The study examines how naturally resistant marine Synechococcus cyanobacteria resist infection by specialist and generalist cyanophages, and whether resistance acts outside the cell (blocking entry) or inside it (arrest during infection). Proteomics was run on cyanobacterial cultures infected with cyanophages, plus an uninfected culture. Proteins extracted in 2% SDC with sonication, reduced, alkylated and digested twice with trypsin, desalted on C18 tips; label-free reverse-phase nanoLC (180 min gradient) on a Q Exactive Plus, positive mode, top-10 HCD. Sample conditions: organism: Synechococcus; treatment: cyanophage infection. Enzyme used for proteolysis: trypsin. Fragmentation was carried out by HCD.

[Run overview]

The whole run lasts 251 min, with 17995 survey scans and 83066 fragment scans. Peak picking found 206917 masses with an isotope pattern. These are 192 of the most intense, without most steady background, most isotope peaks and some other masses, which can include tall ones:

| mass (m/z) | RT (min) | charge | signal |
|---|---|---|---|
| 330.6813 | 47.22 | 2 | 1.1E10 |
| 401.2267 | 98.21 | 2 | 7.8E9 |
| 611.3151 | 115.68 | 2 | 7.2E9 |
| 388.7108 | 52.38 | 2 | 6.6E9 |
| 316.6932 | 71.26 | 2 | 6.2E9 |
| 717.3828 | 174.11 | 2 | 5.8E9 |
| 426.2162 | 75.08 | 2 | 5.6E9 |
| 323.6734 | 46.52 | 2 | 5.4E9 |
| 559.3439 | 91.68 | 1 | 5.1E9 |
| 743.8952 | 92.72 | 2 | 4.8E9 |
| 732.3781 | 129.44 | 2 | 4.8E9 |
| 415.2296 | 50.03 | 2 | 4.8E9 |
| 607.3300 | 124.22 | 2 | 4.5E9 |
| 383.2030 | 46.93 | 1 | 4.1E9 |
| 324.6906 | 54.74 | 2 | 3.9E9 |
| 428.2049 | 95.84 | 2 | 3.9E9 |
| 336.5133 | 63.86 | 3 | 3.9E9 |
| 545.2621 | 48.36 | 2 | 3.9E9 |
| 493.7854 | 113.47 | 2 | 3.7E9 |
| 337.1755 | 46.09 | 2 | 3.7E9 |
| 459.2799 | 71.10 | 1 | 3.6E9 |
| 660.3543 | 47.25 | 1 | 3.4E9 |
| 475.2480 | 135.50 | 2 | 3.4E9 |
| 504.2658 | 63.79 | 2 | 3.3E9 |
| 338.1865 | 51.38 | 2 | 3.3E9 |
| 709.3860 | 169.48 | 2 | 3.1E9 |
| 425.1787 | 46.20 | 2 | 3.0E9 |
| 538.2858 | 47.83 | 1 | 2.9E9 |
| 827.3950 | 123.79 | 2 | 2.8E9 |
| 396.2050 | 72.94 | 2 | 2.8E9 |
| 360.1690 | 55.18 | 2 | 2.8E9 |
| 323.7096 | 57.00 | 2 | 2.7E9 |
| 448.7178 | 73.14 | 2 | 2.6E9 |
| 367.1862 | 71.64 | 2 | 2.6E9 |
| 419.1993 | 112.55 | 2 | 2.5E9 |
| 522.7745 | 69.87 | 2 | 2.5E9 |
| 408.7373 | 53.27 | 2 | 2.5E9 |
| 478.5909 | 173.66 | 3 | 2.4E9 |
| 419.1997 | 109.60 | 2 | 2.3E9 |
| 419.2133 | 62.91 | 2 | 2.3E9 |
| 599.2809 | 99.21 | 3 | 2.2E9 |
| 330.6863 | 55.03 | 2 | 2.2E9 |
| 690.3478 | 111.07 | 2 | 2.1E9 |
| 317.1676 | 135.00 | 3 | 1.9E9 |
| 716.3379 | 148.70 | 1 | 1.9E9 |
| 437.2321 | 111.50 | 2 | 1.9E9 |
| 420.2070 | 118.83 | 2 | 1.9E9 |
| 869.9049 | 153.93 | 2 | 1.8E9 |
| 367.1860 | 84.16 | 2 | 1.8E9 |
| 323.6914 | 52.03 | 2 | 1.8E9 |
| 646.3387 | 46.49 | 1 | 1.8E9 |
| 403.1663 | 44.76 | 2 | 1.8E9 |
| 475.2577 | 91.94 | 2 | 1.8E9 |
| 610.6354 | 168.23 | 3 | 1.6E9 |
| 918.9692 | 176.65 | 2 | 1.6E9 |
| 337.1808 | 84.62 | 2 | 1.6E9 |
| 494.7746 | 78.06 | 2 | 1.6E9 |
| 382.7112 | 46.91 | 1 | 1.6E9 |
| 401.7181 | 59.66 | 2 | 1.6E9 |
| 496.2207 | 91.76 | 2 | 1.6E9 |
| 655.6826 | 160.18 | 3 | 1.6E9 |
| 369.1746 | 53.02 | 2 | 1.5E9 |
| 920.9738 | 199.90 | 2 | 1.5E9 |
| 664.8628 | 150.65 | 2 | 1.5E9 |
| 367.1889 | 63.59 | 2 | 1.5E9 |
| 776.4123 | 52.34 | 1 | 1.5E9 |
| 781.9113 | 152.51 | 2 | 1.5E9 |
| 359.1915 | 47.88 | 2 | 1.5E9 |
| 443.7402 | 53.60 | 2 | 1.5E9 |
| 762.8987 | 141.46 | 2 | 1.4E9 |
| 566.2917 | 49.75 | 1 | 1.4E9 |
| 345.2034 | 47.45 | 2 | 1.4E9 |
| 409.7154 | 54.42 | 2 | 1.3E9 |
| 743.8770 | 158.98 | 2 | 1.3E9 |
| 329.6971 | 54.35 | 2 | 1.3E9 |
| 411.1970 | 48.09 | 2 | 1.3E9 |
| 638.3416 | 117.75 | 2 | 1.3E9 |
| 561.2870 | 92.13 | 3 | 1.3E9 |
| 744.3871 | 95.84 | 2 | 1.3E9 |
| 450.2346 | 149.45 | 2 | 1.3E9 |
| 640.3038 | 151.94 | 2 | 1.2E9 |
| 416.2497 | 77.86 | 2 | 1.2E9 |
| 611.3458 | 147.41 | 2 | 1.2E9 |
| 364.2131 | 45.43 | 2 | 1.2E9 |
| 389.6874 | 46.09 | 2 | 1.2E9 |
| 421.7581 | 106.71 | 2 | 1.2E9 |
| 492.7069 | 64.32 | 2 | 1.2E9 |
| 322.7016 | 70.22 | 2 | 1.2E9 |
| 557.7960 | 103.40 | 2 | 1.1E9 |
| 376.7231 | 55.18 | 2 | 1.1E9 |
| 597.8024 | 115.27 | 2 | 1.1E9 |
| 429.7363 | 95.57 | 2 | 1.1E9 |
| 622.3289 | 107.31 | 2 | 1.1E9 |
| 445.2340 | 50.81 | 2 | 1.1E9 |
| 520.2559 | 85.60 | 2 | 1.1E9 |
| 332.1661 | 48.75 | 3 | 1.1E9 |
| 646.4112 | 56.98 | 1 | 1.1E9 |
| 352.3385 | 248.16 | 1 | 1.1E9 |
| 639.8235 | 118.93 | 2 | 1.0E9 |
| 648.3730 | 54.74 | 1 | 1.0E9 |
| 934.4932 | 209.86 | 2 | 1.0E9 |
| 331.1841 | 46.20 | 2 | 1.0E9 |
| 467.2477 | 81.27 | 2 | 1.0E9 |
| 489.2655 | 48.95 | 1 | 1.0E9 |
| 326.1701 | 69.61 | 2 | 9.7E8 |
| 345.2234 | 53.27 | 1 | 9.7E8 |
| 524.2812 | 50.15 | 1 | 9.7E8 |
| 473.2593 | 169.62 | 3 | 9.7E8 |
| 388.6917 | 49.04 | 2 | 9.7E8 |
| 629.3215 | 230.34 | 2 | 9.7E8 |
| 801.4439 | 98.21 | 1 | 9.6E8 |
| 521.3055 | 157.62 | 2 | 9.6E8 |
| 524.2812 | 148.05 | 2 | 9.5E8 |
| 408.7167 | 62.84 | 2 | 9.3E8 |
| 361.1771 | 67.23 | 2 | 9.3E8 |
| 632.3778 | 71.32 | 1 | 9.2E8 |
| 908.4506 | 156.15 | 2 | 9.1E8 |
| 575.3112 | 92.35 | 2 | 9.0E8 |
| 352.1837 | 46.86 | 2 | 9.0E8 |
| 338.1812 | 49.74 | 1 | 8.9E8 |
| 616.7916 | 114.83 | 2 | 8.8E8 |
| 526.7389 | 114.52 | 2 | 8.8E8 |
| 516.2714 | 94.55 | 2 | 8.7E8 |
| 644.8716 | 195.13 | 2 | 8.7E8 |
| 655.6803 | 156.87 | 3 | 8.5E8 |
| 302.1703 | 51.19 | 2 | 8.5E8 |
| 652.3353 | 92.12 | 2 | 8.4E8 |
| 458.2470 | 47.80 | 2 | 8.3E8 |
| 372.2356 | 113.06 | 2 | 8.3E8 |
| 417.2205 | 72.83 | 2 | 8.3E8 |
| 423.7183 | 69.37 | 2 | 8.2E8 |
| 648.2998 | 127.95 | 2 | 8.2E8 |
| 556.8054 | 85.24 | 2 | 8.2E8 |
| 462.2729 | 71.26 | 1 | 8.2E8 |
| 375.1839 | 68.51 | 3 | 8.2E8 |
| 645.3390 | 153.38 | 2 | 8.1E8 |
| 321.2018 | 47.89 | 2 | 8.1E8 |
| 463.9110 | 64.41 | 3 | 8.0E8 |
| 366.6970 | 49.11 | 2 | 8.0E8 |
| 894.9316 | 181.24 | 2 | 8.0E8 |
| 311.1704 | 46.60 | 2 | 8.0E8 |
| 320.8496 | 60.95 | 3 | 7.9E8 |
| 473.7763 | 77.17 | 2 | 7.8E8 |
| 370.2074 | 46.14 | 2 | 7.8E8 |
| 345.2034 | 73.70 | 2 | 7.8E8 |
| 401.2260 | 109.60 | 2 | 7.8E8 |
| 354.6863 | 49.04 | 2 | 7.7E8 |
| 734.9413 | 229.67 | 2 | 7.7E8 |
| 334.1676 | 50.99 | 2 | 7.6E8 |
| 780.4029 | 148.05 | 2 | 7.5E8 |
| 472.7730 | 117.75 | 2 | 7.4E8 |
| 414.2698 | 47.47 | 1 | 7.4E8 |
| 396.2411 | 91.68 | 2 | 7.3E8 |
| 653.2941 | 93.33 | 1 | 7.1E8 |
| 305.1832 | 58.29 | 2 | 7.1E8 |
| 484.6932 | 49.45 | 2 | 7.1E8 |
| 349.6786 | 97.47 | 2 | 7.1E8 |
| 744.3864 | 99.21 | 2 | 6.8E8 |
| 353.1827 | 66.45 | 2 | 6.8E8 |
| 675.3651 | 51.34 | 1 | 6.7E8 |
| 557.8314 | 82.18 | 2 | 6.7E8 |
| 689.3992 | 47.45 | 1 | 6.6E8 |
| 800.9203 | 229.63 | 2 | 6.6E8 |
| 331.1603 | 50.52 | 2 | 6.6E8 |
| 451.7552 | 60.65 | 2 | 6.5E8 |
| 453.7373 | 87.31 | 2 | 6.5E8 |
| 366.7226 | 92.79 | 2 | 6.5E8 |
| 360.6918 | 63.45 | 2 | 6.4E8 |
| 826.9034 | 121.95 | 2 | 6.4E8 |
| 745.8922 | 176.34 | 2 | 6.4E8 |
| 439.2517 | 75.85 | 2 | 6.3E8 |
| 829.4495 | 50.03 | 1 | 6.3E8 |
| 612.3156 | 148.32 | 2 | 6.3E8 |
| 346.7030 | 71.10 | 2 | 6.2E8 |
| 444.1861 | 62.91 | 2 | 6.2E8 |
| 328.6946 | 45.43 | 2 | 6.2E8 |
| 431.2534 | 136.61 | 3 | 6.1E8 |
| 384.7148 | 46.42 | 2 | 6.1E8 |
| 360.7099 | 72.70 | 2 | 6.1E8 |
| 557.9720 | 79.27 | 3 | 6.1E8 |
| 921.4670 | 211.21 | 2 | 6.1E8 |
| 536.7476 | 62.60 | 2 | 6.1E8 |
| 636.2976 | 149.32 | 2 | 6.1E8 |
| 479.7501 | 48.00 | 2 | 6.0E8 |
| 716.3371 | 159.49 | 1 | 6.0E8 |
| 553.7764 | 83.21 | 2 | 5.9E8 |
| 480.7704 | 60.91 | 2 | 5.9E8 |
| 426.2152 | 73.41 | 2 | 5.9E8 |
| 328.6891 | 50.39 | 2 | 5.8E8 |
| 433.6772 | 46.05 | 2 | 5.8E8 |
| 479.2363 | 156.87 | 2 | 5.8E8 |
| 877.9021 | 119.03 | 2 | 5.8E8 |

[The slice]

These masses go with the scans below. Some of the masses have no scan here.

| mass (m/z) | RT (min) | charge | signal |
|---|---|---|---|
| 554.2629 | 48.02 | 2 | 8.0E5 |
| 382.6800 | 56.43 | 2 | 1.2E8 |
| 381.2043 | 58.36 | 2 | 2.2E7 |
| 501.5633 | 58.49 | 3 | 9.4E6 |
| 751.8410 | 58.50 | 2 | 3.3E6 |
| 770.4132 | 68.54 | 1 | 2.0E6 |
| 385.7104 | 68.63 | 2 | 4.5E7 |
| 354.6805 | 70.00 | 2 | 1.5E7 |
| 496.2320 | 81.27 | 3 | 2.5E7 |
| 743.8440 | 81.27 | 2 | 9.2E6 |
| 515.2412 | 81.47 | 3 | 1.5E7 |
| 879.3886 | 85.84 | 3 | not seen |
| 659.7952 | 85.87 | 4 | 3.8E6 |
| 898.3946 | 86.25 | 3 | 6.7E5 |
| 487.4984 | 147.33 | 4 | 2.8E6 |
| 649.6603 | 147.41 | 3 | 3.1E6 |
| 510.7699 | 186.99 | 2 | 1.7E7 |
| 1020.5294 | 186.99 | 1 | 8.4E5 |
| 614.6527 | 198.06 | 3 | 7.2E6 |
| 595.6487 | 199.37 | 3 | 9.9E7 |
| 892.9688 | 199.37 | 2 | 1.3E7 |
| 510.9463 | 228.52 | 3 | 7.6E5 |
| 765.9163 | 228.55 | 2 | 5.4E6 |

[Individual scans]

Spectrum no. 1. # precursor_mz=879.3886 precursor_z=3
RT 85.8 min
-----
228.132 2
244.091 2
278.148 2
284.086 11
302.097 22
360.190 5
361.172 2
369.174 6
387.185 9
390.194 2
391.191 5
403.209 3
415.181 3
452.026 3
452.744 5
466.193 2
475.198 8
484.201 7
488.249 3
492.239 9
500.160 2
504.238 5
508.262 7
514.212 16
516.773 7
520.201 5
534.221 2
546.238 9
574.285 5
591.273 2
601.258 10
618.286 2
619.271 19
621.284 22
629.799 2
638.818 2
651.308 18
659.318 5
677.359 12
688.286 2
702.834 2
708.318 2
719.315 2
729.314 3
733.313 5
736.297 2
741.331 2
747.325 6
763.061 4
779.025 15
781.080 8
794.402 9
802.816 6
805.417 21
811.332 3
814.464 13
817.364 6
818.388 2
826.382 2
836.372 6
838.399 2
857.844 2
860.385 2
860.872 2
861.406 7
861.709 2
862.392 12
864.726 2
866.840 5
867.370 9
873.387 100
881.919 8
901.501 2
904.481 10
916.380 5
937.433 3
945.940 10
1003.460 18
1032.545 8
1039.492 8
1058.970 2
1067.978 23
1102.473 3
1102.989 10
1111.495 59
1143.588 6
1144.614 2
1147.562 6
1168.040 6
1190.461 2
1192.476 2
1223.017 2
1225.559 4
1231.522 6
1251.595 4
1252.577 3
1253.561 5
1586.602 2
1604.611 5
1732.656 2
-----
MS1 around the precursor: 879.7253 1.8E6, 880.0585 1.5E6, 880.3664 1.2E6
Peak identities: y3 391.191 | y4 492.239 | y5 677.359 | y6 805.417 | y6^2+ 403.209 | y7 904.481 | y7^2+ 452.744 | y8 1032.545 | y8^2+ 516.773 | y9 1147.562 | y9^2+ 574.285 | y11^2+ 702.834 | y13^2+ 838.399 | y14^2+ 881.919 | y15^2+ 945.940 | y16^2+ 1003.460 | y17^2+ 1067.978 | y18^2+ 1111.495 | y19^2+ 1168.040 | y19^3+ 779.025 | y20^2+ 1225.559 | y20^3+ 817.364 | y21^3+ 836.372 | b3 302.097 | b4 415.181 | b14 1604.611 | b14^2+ 802.816 | b15 1732.656 | b15^2+ 866.840 | b16^2+ 916.380 | b21^2+ 1231.522 | y8-NH3^2+ 508.262 | y10-NH3^2+ 629.799 | y15-NH3^2+ 937.433 | y17-H2O^2+ 1058.970 | y18-H2O^2+ 1102.473 | y18-NH3^2+ 1102.989 | b3-H2O 284.086 | b5-H2O 484.201 | b13-H2O^2+ 736.297 | b14-H2O 1586.602 | b15-H2O^2+ 857.844 | b21-NH3^2+ 1223.017 | a4 387.185 | parent-H2O^3+ 873.387 | internal QV 228.132 | internal DQ 244.091
Proposed sequence: EGDLSEDQSRDEQDQVQK[Carbamidomethyl]TTDR (prob. 90%)

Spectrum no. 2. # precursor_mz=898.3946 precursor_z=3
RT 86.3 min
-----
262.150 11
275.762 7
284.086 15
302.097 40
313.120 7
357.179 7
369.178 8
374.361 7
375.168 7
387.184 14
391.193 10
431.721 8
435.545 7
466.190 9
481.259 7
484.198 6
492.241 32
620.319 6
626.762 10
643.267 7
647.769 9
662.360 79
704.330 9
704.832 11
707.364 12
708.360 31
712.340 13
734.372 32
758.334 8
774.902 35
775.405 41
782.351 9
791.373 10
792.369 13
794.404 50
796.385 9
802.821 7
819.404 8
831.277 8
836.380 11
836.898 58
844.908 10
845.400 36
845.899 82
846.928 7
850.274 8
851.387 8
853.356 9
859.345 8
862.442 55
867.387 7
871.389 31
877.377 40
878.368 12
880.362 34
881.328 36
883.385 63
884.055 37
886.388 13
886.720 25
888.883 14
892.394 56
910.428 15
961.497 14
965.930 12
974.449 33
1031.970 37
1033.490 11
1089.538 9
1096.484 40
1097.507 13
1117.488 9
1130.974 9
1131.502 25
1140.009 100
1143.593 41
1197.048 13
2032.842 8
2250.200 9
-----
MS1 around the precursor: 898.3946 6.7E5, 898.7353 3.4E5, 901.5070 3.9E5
Against scan 1, the neutral mass is about 57.02 Da heavier. The peaks in common include that scan's b3, b14^2+, y3 and y4. Shifted by that mass, divided by the ion's charge: that scan's y5 to 734.372, y6 to 862.442, y6^2+ to 431.721, y7 to 961.497, y7^2+ to 481.259.
Peak identities: y3 391.193 | y4 492.241 | y5 734.372 | y6 862.442 | y6^2+ 431.721 | y7 961.497 | y7^2+ 481.259 | y8 1089.538 | y14^2+ 910.428 | y15^2+ 974.449 | y16^2+ 1031.970 | y17^2+ 1096.484 | y18^2+ 1140.009 | y20^3+ 836.380 | b3 302.097 | b10 1117.488 | b14^2+ 802.821 | y6-NH3 845.400 | y15-NH3^2+ 965.930 | y18-NH3^2+ 1131.502 | b3-H2O 284.086 | b5-H2O 484.198 | parent-H2O^3+ 892.394
Proposed sequence: EGDLSEDQSRDEQDQVQK[Glutaryl]TTDR (prob. 90%)

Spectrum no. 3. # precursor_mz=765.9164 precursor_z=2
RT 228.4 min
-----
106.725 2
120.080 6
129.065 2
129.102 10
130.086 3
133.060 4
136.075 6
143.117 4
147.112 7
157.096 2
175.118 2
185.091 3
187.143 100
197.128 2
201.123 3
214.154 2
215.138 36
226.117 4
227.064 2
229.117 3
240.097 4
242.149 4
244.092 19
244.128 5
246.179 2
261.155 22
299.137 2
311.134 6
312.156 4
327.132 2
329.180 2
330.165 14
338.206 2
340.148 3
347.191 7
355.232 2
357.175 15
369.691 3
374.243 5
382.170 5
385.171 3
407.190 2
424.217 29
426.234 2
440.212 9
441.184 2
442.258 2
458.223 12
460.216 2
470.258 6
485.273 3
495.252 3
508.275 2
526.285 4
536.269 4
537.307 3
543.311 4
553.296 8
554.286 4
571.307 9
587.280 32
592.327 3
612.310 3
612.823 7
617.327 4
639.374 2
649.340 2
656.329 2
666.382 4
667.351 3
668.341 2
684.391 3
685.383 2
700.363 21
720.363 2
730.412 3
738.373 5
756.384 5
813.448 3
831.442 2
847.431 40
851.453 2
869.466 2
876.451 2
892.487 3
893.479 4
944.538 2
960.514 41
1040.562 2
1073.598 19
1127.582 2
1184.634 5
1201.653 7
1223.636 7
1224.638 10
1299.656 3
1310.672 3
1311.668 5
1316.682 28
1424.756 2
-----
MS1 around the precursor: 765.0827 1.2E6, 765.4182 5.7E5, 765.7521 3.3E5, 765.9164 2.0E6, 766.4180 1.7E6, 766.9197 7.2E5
Peak identities: y1 147.112 | y2 261.155 | y3 424.217 | y4 587.280 | y5 700.363 | y6 847.431 | y7 960.514 | y8 1073.598 | y8^2+ 537.307 | y9 1201.653 | y10 1316.682 | b2 215.138 | b3 330.165 | b4 458.223 | b5 571.307 | b6 684.391 | b8 944.538 | y1-H2O 129.102 | y1-NH3 130.086 | y2-NH3 244.128 | y3-NH3 407.190 | y9-NH3 1184.634 | y10-NH3 1299.656 | b2-H2O 197.128 | b3-H2O 312.156 | b4-H2O 440.212 | b5-H2O 553.296 | b6-H2O 666.382 | b7-H2O 813.448 | a2 187.143 | a5 543.311 | internal LD-CO 201.123 | internal QL-CO 214.154 | internal LD 229.117 | internal QL 242.149 | internal DQ 244.092 | internal YY-CO 299.137 | internal YY 327.132 | internal QLL 355.232 | internal LDQ 357.175 | internal LLF 374.243 | internal LDQL 470.258 | imm. F 120.080 | imm. Y 136.075
Proposed sequence: TLDQLLFLYYNK (prob. 99%)

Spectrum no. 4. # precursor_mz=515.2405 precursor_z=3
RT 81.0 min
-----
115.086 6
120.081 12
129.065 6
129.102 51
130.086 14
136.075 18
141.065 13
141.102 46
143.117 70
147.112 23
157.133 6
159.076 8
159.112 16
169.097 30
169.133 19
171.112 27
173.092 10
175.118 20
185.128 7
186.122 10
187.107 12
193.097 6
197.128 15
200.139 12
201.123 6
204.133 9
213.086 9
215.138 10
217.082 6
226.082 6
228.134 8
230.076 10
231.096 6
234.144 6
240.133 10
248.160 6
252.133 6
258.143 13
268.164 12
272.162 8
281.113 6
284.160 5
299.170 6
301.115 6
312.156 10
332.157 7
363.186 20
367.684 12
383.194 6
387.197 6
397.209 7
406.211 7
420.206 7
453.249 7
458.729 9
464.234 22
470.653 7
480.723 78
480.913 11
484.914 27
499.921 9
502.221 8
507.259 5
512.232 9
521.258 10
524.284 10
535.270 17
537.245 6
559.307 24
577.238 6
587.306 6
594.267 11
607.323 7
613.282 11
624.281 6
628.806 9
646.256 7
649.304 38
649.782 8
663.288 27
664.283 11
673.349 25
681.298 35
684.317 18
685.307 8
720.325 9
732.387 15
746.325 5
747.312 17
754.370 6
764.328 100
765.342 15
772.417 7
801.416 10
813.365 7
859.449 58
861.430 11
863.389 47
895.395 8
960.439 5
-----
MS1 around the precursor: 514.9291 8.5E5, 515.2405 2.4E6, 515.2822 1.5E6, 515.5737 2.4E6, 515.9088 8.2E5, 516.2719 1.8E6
Peak identities: y1 147.112 | y3 363.186 | y4 464.234 | y5 535.270 | y6 649.304 | y7 764.328 | b1 186.122 | b3 406.211 | b4 537.245 | b5 594.267 | b6 681.298 | b8 895.395 | y1-H2O 129.102 | y1-NH3 130.086 | y2-H2O 258.143 | y3-H2O^2+ 173.092 | y7-H2O 746.325 | y7-NH3 747.312 | b2-NH3 332.157 | b5-NH3 577.238 | b6-H2O 663.288 | internal DNA 301.115 | imm. Y 136.075
Proposed sequence: [Carbamidomethyl]-KYGMGSVDNATSEK (prob. 65%); or K[Carbamidomethyl]YGMGSVDNATSEK (prob. 25%)
Same sequence; the site is what is uncertain.

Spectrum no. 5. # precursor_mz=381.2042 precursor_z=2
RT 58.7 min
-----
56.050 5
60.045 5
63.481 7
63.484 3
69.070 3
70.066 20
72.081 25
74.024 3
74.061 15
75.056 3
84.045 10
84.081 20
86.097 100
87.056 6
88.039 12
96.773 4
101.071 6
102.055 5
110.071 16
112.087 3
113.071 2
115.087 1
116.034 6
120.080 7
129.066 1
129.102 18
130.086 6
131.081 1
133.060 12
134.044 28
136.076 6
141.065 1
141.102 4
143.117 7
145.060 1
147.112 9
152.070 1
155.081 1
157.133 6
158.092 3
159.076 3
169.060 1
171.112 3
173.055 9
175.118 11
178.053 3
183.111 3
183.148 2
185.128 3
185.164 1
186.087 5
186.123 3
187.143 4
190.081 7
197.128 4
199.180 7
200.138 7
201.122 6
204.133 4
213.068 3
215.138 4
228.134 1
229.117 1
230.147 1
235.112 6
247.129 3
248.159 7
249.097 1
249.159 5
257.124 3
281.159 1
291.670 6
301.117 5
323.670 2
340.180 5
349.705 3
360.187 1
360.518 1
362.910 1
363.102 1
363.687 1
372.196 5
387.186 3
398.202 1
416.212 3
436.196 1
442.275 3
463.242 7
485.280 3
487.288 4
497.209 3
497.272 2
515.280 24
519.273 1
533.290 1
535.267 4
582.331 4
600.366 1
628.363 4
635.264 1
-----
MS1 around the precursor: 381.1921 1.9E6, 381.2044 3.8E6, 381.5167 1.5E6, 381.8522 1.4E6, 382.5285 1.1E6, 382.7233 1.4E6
Peak identities: y1 134.044 | y2 247.129 | b2 230.147 | b4 416.212 | b5 515.280 | b6 628.363 | y1-H2O 116.034 | y2-H2O 229.117 | b4-H2O 398.202 | b5-H2O 497.272 | a5 487.288 | a6 600.366 | parent-H2O^2+ 372.196 | internal TGEV 387.186 | imm. V 72.081 | imm. T 74.061 | imm. E-H2O 84.045 | imm. K-NH3 84.081 | imm. L/I 86.097 | imm. D 88.039 | imm. E 102.055
Proposed sequence: KTGEVID (prob. 60%); or KTGEVLD (prob. 25%); or something unlisted (prob. 15%)
The sequence fits with Ile and with Leu.

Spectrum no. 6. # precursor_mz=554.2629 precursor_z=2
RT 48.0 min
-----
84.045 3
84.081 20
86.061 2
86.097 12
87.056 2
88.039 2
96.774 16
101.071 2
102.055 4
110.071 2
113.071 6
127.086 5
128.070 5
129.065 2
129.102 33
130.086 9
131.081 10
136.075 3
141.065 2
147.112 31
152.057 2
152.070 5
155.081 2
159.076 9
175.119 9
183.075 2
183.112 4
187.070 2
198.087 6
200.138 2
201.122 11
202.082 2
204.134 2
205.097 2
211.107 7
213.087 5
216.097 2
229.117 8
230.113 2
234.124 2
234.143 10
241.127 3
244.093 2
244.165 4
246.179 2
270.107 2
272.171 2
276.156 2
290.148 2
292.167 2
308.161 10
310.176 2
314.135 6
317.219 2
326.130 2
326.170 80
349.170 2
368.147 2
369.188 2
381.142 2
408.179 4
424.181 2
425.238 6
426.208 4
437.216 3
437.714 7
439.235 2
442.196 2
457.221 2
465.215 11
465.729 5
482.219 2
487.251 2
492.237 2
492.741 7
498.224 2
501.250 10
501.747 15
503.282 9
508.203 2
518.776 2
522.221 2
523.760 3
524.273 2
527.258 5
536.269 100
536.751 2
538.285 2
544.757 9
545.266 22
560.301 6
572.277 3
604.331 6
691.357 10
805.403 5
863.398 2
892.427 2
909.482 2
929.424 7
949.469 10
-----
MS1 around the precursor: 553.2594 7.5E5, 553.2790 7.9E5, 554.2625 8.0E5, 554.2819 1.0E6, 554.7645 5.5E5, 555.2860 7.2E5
Peak identities: y1 147.112 | y2 246.179 | y3 317.219 | y5 503.282 | y6 604.331 | y7 691.357 | y8 805.403 | y9 892.427 | y10 949.469 | b2 159.076 | b3 216.097 | y1-H2O 129.102 | y1-NH3 130.086 | y9-H2O^2+ 437.714 | b2-H2O 141.065 | b3-H2O 198.087 | a2 131.081 | parent-H2O^2+ 545.266 | imm. E-H2O 84.045 | imm. K-NH3 84.081 | imm. N 87.056 | imm. E 102.055
Proposed sequence: GTGSNSTGEAVK (prob. 90%)

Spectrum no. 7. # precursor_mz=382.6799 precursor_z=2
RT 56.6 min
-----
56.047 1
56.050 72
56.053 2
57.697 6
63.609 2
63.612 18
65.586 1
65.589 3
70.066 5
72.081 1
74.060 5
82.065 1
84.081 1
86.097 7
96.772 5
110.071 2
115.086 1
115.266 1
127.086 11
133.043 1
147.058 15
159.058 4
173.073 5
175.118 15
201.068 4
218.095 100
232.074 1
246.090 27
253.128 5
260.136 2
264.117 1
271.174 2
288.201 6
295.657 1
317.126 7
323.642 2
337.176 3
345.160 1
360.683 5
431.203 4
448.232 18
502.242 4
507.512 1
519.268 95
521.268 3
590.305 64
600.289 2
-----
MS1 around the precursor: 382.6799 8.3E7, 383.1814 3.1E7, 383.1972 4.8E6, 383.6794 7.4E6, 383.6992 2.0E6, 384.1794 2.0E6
Peak identities: nothing assigned
Proposed sequence: unknown

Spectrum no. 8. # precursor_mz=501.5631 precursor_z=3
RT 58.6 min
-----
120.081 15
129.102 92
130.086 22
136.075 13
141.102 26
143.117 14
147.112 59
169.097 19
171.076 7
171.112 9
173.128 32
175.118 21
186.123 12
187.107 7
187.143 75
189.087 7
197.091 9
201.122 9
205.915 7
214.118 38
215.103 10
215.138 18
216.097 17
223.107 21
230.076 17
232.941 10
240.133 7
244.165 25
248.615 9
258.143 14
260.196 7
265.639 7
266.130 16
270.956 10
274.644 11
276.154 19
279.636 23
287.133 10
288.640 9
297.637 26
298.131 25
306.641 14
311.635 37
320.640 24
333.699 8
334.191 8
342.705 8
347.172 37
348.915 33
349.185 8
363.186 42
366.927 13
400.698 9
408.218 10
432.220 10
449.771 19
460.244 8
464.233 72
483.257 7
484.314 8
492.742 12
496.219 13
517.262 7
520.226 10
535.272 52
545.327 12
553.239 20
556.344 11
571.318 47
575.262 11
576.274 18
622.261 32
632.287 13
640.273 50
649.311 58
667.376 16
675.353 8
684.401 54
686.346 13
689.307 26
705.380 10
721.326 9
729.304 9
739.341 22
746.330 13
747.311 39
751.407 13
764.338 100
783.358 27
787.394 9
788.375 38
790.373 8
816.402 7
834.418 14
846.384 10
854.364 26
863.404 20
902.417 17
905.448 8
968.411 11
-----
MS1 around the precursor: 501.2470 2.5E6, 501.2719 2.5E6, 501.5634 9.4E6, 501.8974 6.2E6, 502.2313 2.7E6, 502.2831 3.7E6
Peak identities: y1 147.112 | y2 276.154 | y3 363.186 | y4 464.233 | y5 535.272 | y6 649.311 | y7 764.338 | y8 863.404 | b3 349.185 | b4 496.219 | b4^2+ 248.615 | b5 553.239 | b6 640.273 | b6^2+ 320.640 | b7 739.341 | b8 854.364 | b9 968.411 | b10^2+ 520.226 | y1-H2O 129.102 | y1-NH3 130.086 | y2-H2O 258.143 | y5-H2O 517.262 | y6-NH3 632.287 | y7-H2O 746.330 | y7-NH3 747.311 | y8-NH3 846.384 | b4-CH4SO 432.220 | b6-CH4SO 576.274 | b6-H2O 622.261 | b6-H2O^2+ 311.635 | b7-H2O 721.326 | b8-CH4SO 790.373 | internal NAT 287.133 | imm. Y 136.075
Proposed sequence: KYGM[Oxidation]GSVDNATSEK (prob. 99%)

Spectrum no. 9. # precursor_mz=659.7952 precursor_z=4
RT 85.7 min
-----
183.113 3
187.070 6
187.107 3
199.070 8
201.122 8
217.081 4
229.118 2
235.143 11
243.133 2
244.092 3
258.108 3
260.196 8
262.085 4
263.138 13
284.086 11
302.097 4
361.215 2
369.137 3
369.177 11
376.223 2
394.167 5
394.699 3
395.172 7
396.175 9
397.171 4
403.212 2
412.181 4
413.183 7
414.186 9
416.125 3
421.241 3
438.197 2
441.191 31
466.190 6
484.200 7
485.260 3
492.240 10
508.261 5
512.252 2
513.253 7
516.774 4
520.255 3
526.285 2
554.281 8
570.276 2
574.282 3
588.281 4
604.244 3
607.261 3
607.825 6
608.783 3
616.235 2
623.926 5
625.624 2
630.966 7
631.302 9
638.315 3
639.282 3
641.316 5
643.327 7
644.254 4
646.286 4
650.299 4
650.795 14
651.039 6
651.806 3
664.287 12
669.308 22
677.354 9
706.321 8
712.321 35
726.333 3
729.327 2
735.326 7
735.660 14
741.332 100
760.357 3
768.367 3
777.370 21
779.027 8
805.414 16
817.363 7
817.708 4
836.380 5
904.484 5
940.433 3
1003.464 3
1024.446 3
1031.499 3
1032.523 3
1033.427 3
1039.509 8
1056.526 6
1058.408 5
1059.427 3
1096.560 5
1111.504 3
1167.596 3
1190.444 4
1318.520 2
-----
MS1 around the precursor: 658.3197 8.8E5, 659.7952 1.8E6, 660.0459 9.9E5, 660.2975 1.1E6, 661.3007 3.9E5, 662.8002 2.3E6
Same neutral mass as scan 1, in a different charge state and at about the same time. The peaks in common include scan 1's y7, y8^2+, y9^2+, y16^2+, y18^2+, y19^3+, y20^3+ and y21^3+.
Peak identities: y4 492.240 | y5 677.354 | y6 805.414 | y6^2+ 403.212 | y7 904.484 | y8^2+ 516.774 | y9^2+ 574.282 | y10^2+ 638.315 | y12^2+ 760.357 | y14^3+ 588.281 | y15^3+ 630.966 | y16^2+ 1003.464 | y16^3+ 669.308 | y17^3+ 712.321 | y18^2+ 1111.504 | y18^3+ 741.332 | y19^3+ 779.027 | y20^3+ 817.363 | y21^3+ 836.380 | b2 187.070 | b3 302.097 | y6-NH3^2+ 394.699 | y8-NH3^2+ 508.261 | b3-H2O 284.086 | b4-H2O 397.171 | b5-H2O 484.200 | internal LS-H2O 183.113 | internal SE-H2O 199.070 | internal LS 201.122 | internal SE 217.081 | internal DL 229.118 | internal DQ 244.092 | internal EQ 258.108 | y15^3+ 13C 631.302
Proposed sequence: EGDLSEDQSRDEQDQVQK[Carbamidomethyl]TTDR (prob. 90%)

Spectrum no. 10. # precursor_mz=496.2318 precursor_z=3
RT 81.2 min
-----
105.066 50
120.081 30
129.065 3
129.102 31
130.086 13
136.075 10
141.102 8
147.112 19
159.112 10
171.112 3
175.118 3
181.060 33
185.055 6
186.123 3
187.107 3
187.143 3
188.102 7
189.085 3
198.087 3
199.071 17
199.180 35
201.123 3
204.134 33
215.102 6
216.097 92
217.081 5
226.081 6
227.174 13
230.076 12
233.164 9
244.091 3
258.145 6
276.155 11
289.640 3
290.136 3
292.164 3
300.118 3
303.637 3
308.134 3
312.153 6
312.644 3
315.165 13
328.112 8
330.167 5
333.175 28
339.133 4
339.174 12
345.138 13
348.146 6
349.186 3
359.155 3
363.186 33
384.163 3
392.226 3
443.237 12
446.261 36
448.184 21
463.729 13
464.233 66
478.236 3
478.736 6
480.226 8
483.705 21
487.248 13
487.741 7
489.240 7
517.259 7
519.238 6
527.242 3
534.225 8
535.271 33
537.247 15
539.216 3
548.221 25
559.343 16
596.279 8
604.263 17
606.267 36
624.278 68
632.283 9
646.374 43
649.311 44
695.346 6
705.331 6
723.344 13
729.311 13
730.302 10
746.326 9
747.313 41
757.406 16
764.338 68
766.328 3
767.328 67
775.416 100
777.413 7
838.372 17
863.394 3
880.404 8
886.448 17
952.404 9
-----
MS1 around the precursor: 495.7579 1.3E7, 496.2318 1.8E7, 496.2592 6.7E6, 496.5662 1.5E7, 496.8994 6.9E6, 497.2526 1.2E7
Against scan 8, the neutral mass is about 15.99 Da lighter. The peaks in common include that scan's b3, y1, y2, y3, y4, y5, y6 and y7. Moved by the same mass, divided by the ion's charge: that scan's b4 to 480.226, b5 to 537.247, b6 to 624.278, b6^2+ to 312.644, b7 to 723.344.
Peak identities: y1 147.112 | y2 276.155 | y3 363.186 | y4 464.233 | y5 535.271 | y6 649.311 | y7 764.338 | b2 292.164 | b3 349.186 | b4 480.226 | b5 537.247 | b6 624.278 | b6^2+ 312.644 | b7 723.344 | b8 838.372 | b9 952.404 | b12^2+ 606.267 | y1-H2O 129.102 | y1-NH3 130.086 | y2-H2O 258.145 | y5-H2O 517.259 | y6-NH3 632.283 | y7-H2O 746.326 | y7-NH3 747.313 | b5-H2O 519.238 | b6-H2O^2+ 303.637 | b7-H2O 705.331 | a6 596.279 | a7 695.346 | internal GSVD 359.155 | imm. Y 136.075
Proposed sequence: KYGMGSVDNATSEK (prob. 99%)

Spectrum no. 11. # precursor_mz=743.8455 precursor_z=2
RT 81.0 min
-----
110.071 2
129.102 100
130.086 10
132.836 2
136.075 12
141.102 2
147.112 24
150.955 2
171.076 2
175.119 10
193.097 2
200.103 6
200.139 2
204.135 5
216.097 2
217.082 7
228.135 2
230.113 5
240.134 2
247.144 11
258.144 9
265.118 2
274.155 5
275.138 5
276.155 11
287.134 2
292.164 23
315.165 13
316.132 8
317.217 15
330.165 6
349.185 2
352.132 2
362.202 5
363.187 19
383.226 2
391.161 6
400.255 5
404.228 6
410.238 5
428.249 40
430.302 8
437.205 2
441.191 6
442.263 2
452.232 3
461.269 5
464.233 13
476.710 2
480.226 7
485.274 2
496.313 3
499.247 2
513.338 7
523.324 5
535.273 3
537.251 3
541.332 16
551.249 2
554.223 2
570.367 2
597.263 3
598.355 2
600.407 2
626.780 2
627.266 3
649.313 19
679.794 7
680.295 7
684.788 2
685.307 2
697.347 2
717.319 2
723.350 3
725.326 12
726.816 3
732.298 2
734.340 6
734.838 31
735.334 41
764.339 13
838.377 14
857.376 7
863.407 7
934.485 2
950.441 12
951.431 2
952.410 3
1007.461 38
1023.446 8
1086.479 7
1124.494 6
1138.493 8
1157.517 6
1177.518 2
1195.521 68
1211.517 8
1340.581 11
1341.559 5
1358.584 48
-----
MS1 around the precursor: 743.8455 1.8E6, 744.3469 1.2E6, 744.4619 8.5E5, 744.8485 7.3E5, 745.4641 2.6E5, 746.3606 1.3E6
The same neutral mass as scan 10, in a different charge state and at about the same time. Recurring here: scan 10's b9, y1, y2, y3, y4, y5, y6 and y7.
Peak identities: y1 147.112 | y2 276.155 | y3 363.187 | y4 464.233 | y5 535.273 | y6 649.313 | y7 764.339 | y8 863.407 | y9 950.441 | y10 1007.461 | y11 1138.493 | y12 1195.521 | y13 1358.584 | y13^2+ 679.794 | b2 292.164 | b3 349.185 | b4 480.226 | b5 537.251 | b7 723.350 | b8 838.377 | b9 952.410 | b9^2+ 476.710 | b10 1023.446 | b11 1124.494 | b12 1211.517 | b13 1340.581 | y1-H2O 129.102 | y1-NH3 130.086 | y2-H2O 258.144 | y12-H2O 1177.518 | y13-NH3 1341.559 | b2-H2O 274.155 | b2-NH3 275.138 | b12-H2O^2+ 597.263 | a4 452.232 | parent-H2O^2+ 734.838 | parent-NH3^2+ 735.334 | internal SE 217.082 | internal NAT 287.134 | internal YGM 352.132 | imm. Y 136.075 | y13^2+ 13C 680.295
Proposed sequence: KYGMGSVDNATSEK (prob. 99%)

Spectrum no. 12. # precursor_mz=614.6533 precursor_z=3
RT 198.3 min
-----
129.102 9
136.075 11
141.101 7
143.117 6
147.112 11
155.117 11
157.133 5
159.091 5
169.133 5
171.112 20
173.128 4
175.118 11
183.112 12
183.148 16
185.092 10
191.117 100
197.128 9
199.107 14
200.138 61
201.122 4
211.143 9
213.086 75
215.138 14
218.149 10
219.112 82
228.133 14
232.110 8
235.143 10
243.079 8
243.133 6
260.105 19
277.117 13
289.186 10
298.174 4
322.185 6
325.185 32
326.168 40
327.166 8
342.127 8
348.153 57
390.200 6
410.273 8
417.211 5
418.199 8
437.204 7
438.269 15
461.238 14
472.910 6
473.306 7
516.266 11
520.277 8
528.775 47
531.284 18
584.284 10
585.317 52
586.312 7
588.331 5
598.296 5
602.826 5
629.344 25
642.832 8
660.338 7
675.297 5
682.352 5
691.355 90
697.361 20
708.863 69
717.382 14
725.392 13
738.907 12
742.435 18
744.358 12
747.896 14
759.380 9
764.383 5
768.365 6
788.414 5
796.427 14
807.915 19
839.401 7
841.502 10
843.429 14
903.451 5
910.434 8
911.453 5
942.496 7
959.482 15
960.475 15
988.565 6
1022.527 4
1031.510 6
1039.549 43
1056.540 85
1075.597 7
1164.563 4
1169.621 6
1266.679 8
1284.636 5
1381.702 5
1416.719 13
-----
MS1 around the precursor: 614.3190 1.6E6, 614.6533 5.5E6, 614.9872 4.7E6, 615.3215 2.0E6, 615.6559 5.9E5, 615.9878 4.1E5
Peak identities: y1 175.118 | y2 322.185 | y3 516.266 | y4 629.344 | y5 742.435 | y6 841.502 | y7 988.565 | y8 1075.597 | y9^2+ 602.826 | y10^2+ 660.338 | y11 1416.719 | y11^2+ 708.863 | y12^2+ 759.380 | y13^2+ 807.915 | b2 228.133 | b3 325.185 | a2 200.138
Proposed sequence: NIPTPDESFVIIH[Carbamidomethyl]FR (prob. 90%)

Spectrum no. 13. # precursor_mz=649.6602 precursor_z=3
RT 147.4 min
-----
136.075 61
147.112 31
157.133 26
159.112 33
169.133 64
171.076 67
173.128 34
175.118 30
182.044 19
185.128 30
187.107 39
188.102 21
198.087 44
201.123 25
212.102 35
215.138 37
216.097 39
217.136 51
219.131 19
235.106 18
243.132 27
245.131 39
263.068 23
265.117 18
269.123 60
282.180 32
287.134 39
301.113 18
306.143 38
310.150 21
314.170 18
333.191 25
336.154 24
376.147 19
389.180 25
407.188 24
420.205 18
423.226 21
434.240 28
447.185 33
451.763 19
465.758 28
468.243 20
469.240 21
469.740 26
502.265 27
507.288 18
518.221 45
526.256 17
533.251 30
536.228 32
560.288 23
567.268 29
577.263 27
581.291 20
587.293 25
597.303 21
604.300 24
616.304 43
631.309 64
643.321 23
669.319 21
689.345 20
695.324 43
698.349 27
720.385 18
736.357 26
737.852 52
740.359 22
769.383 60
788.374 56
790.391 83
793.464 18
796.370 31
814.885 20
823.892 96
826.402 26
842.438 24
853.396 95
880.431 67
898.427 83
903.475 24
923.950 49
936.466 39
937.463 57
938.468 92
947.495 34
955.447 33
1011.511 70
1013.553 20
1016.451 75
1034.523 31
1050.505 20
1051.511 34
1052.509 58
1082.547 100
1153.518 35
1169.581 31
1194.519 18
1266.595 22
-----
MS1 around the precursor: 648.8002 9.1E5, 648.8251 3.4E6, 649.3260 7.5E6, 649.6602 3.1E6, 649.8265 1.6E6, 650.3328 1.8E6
Peak identities: y1 175.118 | y4 420.205 | y5 567.268 | y7 695.324 | y8 796.370 | y9 853.396 | y10 1016.451 | y11 1153.518 | y11^2+ 577.263 | y12 1266.595 | y13^2+ 669.319 | y14^2+ 737.852 | y15^2+ 788.374 | y16^2+ 823.892 | b2 201.123 | b8 793.464 | b9^2+ 465.758 | y16-H2O^2+ 814.885 | b3-H2O 282.180 | a2 173.128 | parent-H2O^3+ 643.321 | internal GTG-H2O 198.087 | internal GTG 216.097 | internal GTGA 287.134 | internal ATH 310.150 | imm. Y 136.075
Proposed sequence: ISVATHALHYGTGAFGGMR at M+1 (prob. 99%)

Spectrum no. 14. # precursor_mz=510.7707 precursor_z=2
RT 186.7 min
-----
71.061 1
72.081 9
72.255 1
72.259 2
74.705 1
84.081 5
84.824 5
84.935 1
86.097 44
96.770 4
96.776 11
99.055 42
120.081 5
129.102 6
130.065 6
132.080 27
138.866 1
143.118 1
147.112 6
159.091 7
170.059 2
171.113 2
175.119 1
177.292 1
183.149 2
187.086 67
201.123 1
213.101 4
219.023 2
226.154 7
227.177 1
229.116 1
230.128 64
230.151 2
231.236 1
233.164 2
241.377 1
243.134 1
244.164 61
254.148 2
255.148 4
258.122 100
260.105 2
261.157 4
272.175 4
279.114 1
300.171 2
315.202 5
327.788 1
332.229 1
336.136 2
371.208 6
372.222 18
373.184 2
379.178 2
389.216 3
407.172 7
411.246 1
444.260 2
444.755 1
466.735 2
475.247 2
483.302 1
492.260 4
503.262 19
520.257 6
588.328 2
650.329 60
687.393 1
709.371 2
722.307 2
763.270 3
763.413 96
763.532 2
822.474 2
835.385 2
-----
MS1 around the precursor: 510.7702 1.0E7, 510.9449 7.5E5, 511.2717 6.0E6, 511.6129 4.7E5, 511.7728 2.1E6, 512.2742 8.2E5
Peak identities: y1 147.112 | y2 244.164 | y3 315.202 | y4 372.222 | y5 503.262 | y6 650.329 | y7 763.413 | y8^2+ 475.247 | b2 258.122 | b3 371.208 | y1-H2O 129.102 | y2-H2O 226.154 | y8-NH3^2+ 466.735 | a2 230.128 | internal LF-CO 233.164 | internal MGA 260.105 | internal LF 261.157 | internal WL-CO 272.175 | internal FM 279.114 | internal WL 300.171 | internal FMG 336.136 | internal FMGA 407.172 | imm. K-NH3 84.081 | imm. L/I 86.097 | imm. F 120.081 | imm. W 159.091
Proposed sequence: AWLFMGAPK (prob. 99%)

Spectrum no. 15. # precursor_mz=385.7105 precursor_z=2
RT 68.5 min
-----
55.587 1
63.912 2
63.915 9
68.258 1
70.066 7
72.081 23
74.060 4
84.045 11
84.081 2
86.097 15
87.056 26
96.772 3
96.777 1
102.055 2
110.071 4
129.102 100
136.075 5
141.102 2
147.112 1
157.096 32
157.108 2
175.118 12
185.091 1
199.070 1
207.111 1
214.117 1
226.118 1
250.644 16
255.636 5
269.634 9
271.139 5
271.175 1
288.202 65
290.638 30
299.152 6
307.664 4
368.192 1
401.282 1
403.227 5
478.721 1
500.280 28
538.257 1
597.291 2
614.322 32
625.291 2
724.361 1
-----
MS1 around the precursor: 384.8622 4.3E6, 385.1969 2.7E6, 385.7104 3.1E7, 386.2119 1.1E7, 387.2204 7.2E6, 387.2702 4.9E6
Peak identities: y1 175.118 | y2 288.202 | y3 403.227 | y4 500.280 | y4^2+ 250.644 | y5 614.322 | y5^2+ 307.664 | b2 157.096 | b3 271.139 | b4 368.192 | y1-H2O 157.108 | y2-NH3 271.175 | y5-NH3 597.291 | y5-NH3^2+ 299.152 | a2 129.102 | internal VN 214.117 | imm. P 70.066 | imm. V 72.081 | imm. L/I 86.097 | imm. N 87.056
Proposed sequence: GVNPDIR (prob. 95%)

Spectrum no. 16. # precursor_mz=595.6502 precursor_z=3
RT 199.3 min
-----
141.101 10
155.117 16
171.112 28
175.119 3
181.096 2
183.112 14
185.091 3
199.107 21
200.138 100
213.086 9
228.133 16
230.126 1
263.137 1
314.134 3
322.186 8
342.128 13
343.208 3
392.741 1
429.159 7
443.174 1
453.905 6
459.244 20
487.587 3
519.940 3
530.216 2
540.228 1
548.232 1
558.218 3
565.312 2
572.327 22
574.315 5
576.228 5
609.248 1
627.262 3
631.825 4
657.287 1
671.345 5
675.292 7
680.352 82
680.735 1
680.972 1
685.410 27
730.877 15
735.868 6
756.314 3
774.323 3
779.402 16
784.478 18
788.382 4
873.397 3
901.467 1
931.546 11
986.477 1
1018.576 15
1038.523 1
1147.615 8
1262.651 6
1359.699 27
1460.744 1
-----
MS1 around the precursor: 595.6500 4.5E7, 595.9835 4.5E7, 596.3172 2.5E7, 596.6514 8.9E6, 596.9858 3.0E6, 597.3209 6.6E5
Compared with scan 12, the neutral mass is about 57.01 Da lighter. The peaks in common include that scan's b2, y1 and y2. Shifted by that mass: scan 12's y4 to 572.327, y5 to 685.410, y6 to 784.478, y7 to 931.546, y8 to 1018.576.
Peak identities: y1 175.119 | y2 322.186 | y3 459.244 | y3^2+ 230.126 | y4 572.327 | y5 685.410 | y5^2+ 343.208 | y6 784.478 | y6^2+ 392.741 | y7 931.546 | y8 1018.576 | y9 1147.615 | y9^2+ 574.315 | y10 1262.651 | y10^2+ 631.825 | y11 1359.699 | y11^2+ 680.352 | y12 1460.744 | y12^2+ 730.877 | y12^3+ 487.587 | y13^2+ 779.402 | y13^3+ 519.940 | b2 228.133 | y9-H2O^2+ 565.312 | y11-H2O^2+ 671.345 | a2 200.138 | internal PT-CO 171.112 | internal PT-H2O 181.096 | internal PD-CO 185.091 | internal PT 199.107 | internal PD 213.086 | internal TPD 314.134 | internal PDE 342.128 | internal PDES 429.159 | internal TPDE 443.174 | internal PTPDE 540.228 | internal PDESF 576.228 | internal PTPDES 627.262 | internal PDESFV 675.292
Proposed sequence: NIPTPDESFVIIHFR (prob. 99%)

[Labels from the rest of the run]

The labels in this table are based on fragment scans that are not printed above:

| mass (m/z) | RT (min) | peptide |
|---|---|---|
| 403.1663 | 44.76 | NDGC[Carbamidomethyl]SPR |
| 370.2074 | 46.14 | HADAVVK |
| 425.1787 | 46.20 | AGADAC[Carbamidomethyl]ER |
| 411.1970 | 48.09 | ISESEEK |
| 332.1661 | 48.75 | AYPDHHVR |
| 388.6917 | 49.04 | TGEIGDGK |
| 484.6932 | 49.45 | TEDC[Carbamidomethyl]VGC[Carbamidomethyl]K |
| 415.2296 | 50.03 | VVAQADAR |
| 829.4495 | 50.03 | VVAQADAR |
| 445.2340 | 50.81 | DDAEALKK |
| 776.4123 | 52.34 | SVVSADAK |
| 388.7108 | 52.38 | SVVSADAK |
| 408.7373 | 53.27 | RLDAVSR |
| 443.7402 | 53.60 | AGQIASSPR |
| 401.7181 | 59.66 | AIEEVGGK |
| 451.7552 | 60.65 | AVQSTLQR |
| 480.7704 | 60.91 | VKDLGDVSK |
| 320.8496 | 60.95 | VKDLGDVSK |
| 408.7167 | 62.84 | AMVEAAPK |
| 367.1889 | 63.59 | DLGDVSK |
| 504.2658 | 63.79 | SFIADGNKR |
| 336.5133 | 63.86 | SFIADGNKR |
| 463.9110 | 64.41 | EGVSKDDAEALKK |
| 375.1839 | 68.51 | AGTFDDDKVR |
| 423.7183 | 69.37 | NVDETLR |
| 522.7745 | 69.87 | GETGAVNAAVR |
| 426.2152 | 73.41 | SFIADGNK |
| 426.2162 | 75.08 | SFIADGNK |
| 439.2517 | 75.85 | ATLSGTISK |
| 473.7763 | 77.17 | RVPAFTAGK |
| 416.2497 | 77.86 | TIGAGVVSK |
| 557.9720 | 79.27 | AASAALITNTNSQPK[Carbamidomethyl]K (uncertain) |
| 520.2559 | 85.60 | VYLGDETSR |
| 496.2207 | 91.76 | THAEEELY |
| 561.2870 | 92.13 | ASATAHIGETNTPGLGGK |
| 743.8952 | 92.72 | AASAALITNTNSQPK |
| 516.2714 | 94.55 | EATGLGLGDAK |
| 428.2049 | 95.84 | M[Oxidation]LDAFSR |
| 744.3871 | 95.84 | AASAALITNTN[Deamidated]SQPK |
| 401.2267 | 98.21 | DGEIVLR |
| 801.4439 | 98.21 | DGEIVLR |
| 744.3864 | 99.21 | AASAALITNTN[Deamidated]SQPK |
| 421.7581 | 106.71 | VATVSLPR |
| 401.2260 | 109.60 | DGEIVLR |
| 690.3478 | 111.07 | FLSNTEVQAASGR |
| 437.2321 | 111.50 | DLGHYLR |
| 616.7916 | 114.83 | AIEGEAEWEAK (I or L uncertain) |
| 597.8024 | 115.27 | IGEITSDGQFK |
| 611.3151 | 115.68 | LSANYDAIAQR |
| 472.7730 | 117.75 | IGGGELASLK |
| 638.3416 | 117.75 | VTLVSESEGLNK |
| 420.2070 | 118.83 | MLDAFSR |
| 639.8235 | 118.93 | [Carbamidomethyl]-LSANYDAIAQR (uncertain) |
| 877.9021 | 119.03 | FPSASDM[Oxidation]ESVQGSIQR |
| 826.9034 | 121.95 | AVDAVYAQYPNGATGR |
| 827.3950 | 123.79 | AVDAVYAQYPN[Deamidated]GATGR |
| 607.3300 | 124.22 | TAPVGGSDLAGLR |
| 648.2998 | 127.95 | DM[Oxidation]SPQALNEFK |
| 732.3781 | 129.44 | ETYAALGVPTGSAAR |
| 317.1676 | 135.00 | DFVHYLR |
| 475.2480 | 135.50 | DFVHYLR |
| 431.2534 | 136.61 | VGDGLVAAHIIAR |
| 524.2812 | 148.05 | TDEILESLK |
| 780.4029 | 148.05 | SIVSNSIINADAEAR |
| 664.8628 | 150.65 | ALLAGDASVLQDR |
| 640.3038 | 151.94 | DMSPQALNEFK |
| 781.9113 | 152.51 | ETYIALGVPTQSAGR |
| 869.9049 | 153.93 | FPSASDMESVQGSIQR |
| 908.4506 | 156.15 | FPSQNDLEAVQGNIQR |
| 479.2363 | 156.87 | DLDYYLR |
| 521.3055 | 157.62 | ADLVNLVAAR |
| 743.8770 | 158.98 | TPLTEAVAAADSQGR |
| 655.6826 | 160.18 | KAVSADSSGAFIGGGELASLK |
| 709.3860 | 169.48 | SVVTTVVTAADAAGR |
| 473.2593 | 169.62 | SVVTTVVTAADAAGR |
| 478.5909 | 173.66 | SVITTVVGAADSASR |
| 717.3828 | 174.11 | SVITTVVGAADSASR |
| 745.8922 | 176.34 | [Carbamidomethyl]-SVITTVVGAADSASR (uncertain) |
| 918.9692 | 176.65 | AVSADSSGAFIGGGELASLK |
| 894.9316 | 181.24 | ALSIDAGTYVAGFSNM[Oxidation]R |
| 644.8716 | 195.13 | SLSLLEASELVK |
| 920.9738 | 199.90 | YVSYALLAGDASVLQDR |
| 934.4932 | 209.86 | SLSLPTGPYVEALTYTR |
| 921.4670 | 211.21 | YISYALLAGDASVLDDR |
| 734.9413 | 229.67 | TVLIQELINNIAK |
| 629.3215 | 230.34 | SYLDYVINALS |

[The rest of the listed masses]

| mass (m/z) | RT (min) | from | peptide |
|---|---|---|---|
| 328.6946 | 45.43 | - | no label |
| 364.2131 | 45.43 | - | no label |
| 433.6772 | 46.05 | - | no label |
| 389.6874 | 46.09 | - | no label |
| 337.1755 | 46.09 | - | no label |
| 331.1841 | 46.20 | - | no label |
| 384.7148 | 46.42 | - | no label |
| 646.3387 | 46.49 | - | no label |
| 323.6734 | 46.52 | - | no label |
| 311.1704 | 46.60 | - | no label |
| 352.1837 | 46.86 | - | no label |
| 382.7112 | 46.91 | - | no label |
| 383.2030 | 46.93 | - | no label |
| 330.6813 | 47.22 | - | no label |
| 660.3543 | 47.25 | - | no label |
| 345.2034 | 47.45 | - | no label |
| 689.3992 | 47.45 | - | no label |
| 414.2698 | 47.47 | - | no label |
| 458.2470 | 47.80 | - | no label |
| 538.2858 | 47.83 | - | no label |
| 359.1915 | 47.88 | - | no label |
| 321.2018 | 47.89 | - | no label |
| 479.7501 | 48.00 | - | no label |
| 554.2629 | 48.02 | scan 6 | GTGSNSTGEAVK |
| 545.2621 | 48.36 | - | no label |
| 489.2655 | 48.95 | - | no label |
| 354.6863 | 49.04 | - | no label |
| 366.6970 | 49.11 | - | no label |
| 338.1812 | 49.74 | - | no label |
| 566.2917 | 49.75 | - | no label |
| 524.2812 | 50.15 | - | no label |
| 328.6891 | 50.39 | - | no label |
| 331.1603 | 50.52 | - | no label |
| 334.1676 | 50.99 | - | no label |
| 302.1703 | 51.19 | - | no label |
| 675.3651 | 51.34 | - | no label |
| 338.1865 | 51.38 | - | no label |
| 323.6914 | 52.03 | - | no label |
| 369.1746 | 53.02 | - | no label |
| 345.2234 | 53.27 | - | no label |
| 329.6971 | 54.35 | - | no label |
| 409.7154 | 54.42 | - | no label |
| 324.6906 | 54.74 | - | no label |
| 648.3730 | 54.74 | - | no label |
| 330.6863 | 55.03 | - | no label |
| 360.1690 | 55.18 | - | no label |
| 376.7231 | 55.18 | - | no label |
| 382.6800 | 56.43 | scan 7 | no label |
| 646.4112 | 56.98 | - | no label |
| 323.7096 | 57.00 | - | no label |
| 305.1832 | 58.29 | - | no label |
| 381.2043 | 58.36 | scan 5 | KTGEVID (uncertain) |
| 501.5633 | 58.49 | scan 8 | KYGM[Oxidation]GSVDNATSEK |
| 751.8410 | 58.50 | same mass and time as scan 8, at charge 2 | KYGM[Oxidation]GSVDNATSEK |
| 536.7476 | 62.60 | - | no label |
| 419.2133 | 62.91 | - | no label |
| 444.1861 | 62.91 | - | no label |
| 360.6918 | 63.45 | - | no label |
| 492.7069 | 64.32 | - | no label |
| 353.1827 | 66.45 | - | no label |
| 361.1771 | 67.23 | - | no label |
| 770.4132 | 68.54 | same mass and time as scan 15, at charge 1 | GVNPDIR |
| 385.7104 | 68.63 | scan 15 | GVNPDIR |
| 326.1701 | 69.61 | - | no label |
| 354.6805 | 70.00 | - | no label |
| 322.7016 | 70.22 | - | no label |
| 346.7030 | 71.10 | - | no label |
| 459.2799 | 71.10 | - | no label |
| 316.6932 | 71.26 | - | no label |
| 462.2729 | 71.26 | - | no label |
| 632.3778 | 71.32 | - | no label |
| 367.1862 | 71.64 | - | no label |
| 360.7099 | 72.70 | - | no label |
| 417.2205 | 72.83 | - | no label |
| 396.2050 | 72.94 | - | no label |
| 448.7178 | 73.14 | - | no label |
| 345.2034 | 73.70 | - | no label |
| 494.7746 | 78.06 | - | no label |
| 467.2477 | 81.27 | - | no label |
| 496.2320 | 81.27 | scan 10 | KYGMGSVDNATSEK |
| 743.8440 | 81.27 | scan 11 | KYGMGSVDNATSEK |
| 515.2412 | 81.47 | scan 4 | [Carbamidomethyl]-KYGMGSVDNATSEK (site uncertain) |
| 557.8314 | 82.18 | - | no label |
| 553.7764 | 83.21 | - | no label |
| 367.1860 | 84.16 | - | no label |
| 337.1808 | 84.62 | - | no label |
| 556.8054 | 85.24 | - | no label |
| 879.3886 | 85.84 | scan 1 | EGDLSEDQSRDEQDQVQK[Carbamidomethyl]TTDR |
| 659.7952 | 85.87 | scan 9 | EGDLSEDQSRDEQDQVQK[Carbamidomethyl]TTDR |
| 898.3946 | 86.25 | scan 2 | EGDLSEDQSRDEQDQVQK[Glutaryl]TTDR |
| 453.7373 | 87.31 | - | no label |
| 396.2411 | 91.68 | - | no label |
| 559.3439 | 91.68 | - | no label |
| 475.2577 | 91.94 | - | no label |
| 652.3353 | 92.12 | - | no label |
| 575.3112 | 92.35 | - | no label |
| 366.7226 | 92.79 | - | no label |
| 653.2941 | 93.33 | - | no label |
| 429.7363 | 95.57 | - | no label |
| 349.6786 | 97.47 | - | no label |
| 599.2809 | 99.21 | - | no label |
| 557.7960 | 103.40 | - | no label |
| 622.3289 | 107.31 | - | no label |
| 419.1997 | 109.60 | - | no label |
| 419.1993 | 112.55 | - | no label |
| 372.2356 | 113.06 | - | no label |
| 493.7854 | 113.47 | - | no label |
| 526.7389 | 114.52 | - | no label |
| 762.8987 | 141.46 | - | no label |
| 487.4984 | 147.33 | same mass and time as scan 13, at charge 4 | ISVATHALHYGTGAFGGMR at M+1 |
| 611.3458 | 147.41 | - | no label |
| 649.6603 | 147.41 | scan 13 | ISVATHALHYGTGAFGGMR at M+1 |
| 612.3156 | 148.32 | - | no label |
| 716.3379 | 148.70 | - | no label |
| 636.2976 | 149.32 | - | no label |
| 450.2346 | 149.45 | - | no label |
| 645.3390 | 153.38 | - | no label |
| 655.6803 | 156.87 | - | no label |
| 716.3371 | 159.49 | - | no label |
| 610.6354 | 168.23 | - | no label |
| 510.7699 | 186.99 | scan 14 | AWLFMGAPK |
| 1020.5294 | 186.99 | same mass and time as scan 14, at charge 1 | AWLFMGAPK |
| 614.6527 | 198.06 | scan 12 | NIPTPDESFVIIH[Carbamidomethyl]FR |
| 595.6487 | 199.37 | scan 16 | NIPTPDESFVIIHFR |
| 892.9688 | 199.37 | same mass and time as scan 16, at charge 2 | NIPTPDESFVIIHFR |
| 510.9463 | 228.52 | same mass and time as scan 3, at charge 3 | TLDQLLFLYYNK |
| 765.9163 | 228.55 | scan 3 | TLDQLLFLYYNK |
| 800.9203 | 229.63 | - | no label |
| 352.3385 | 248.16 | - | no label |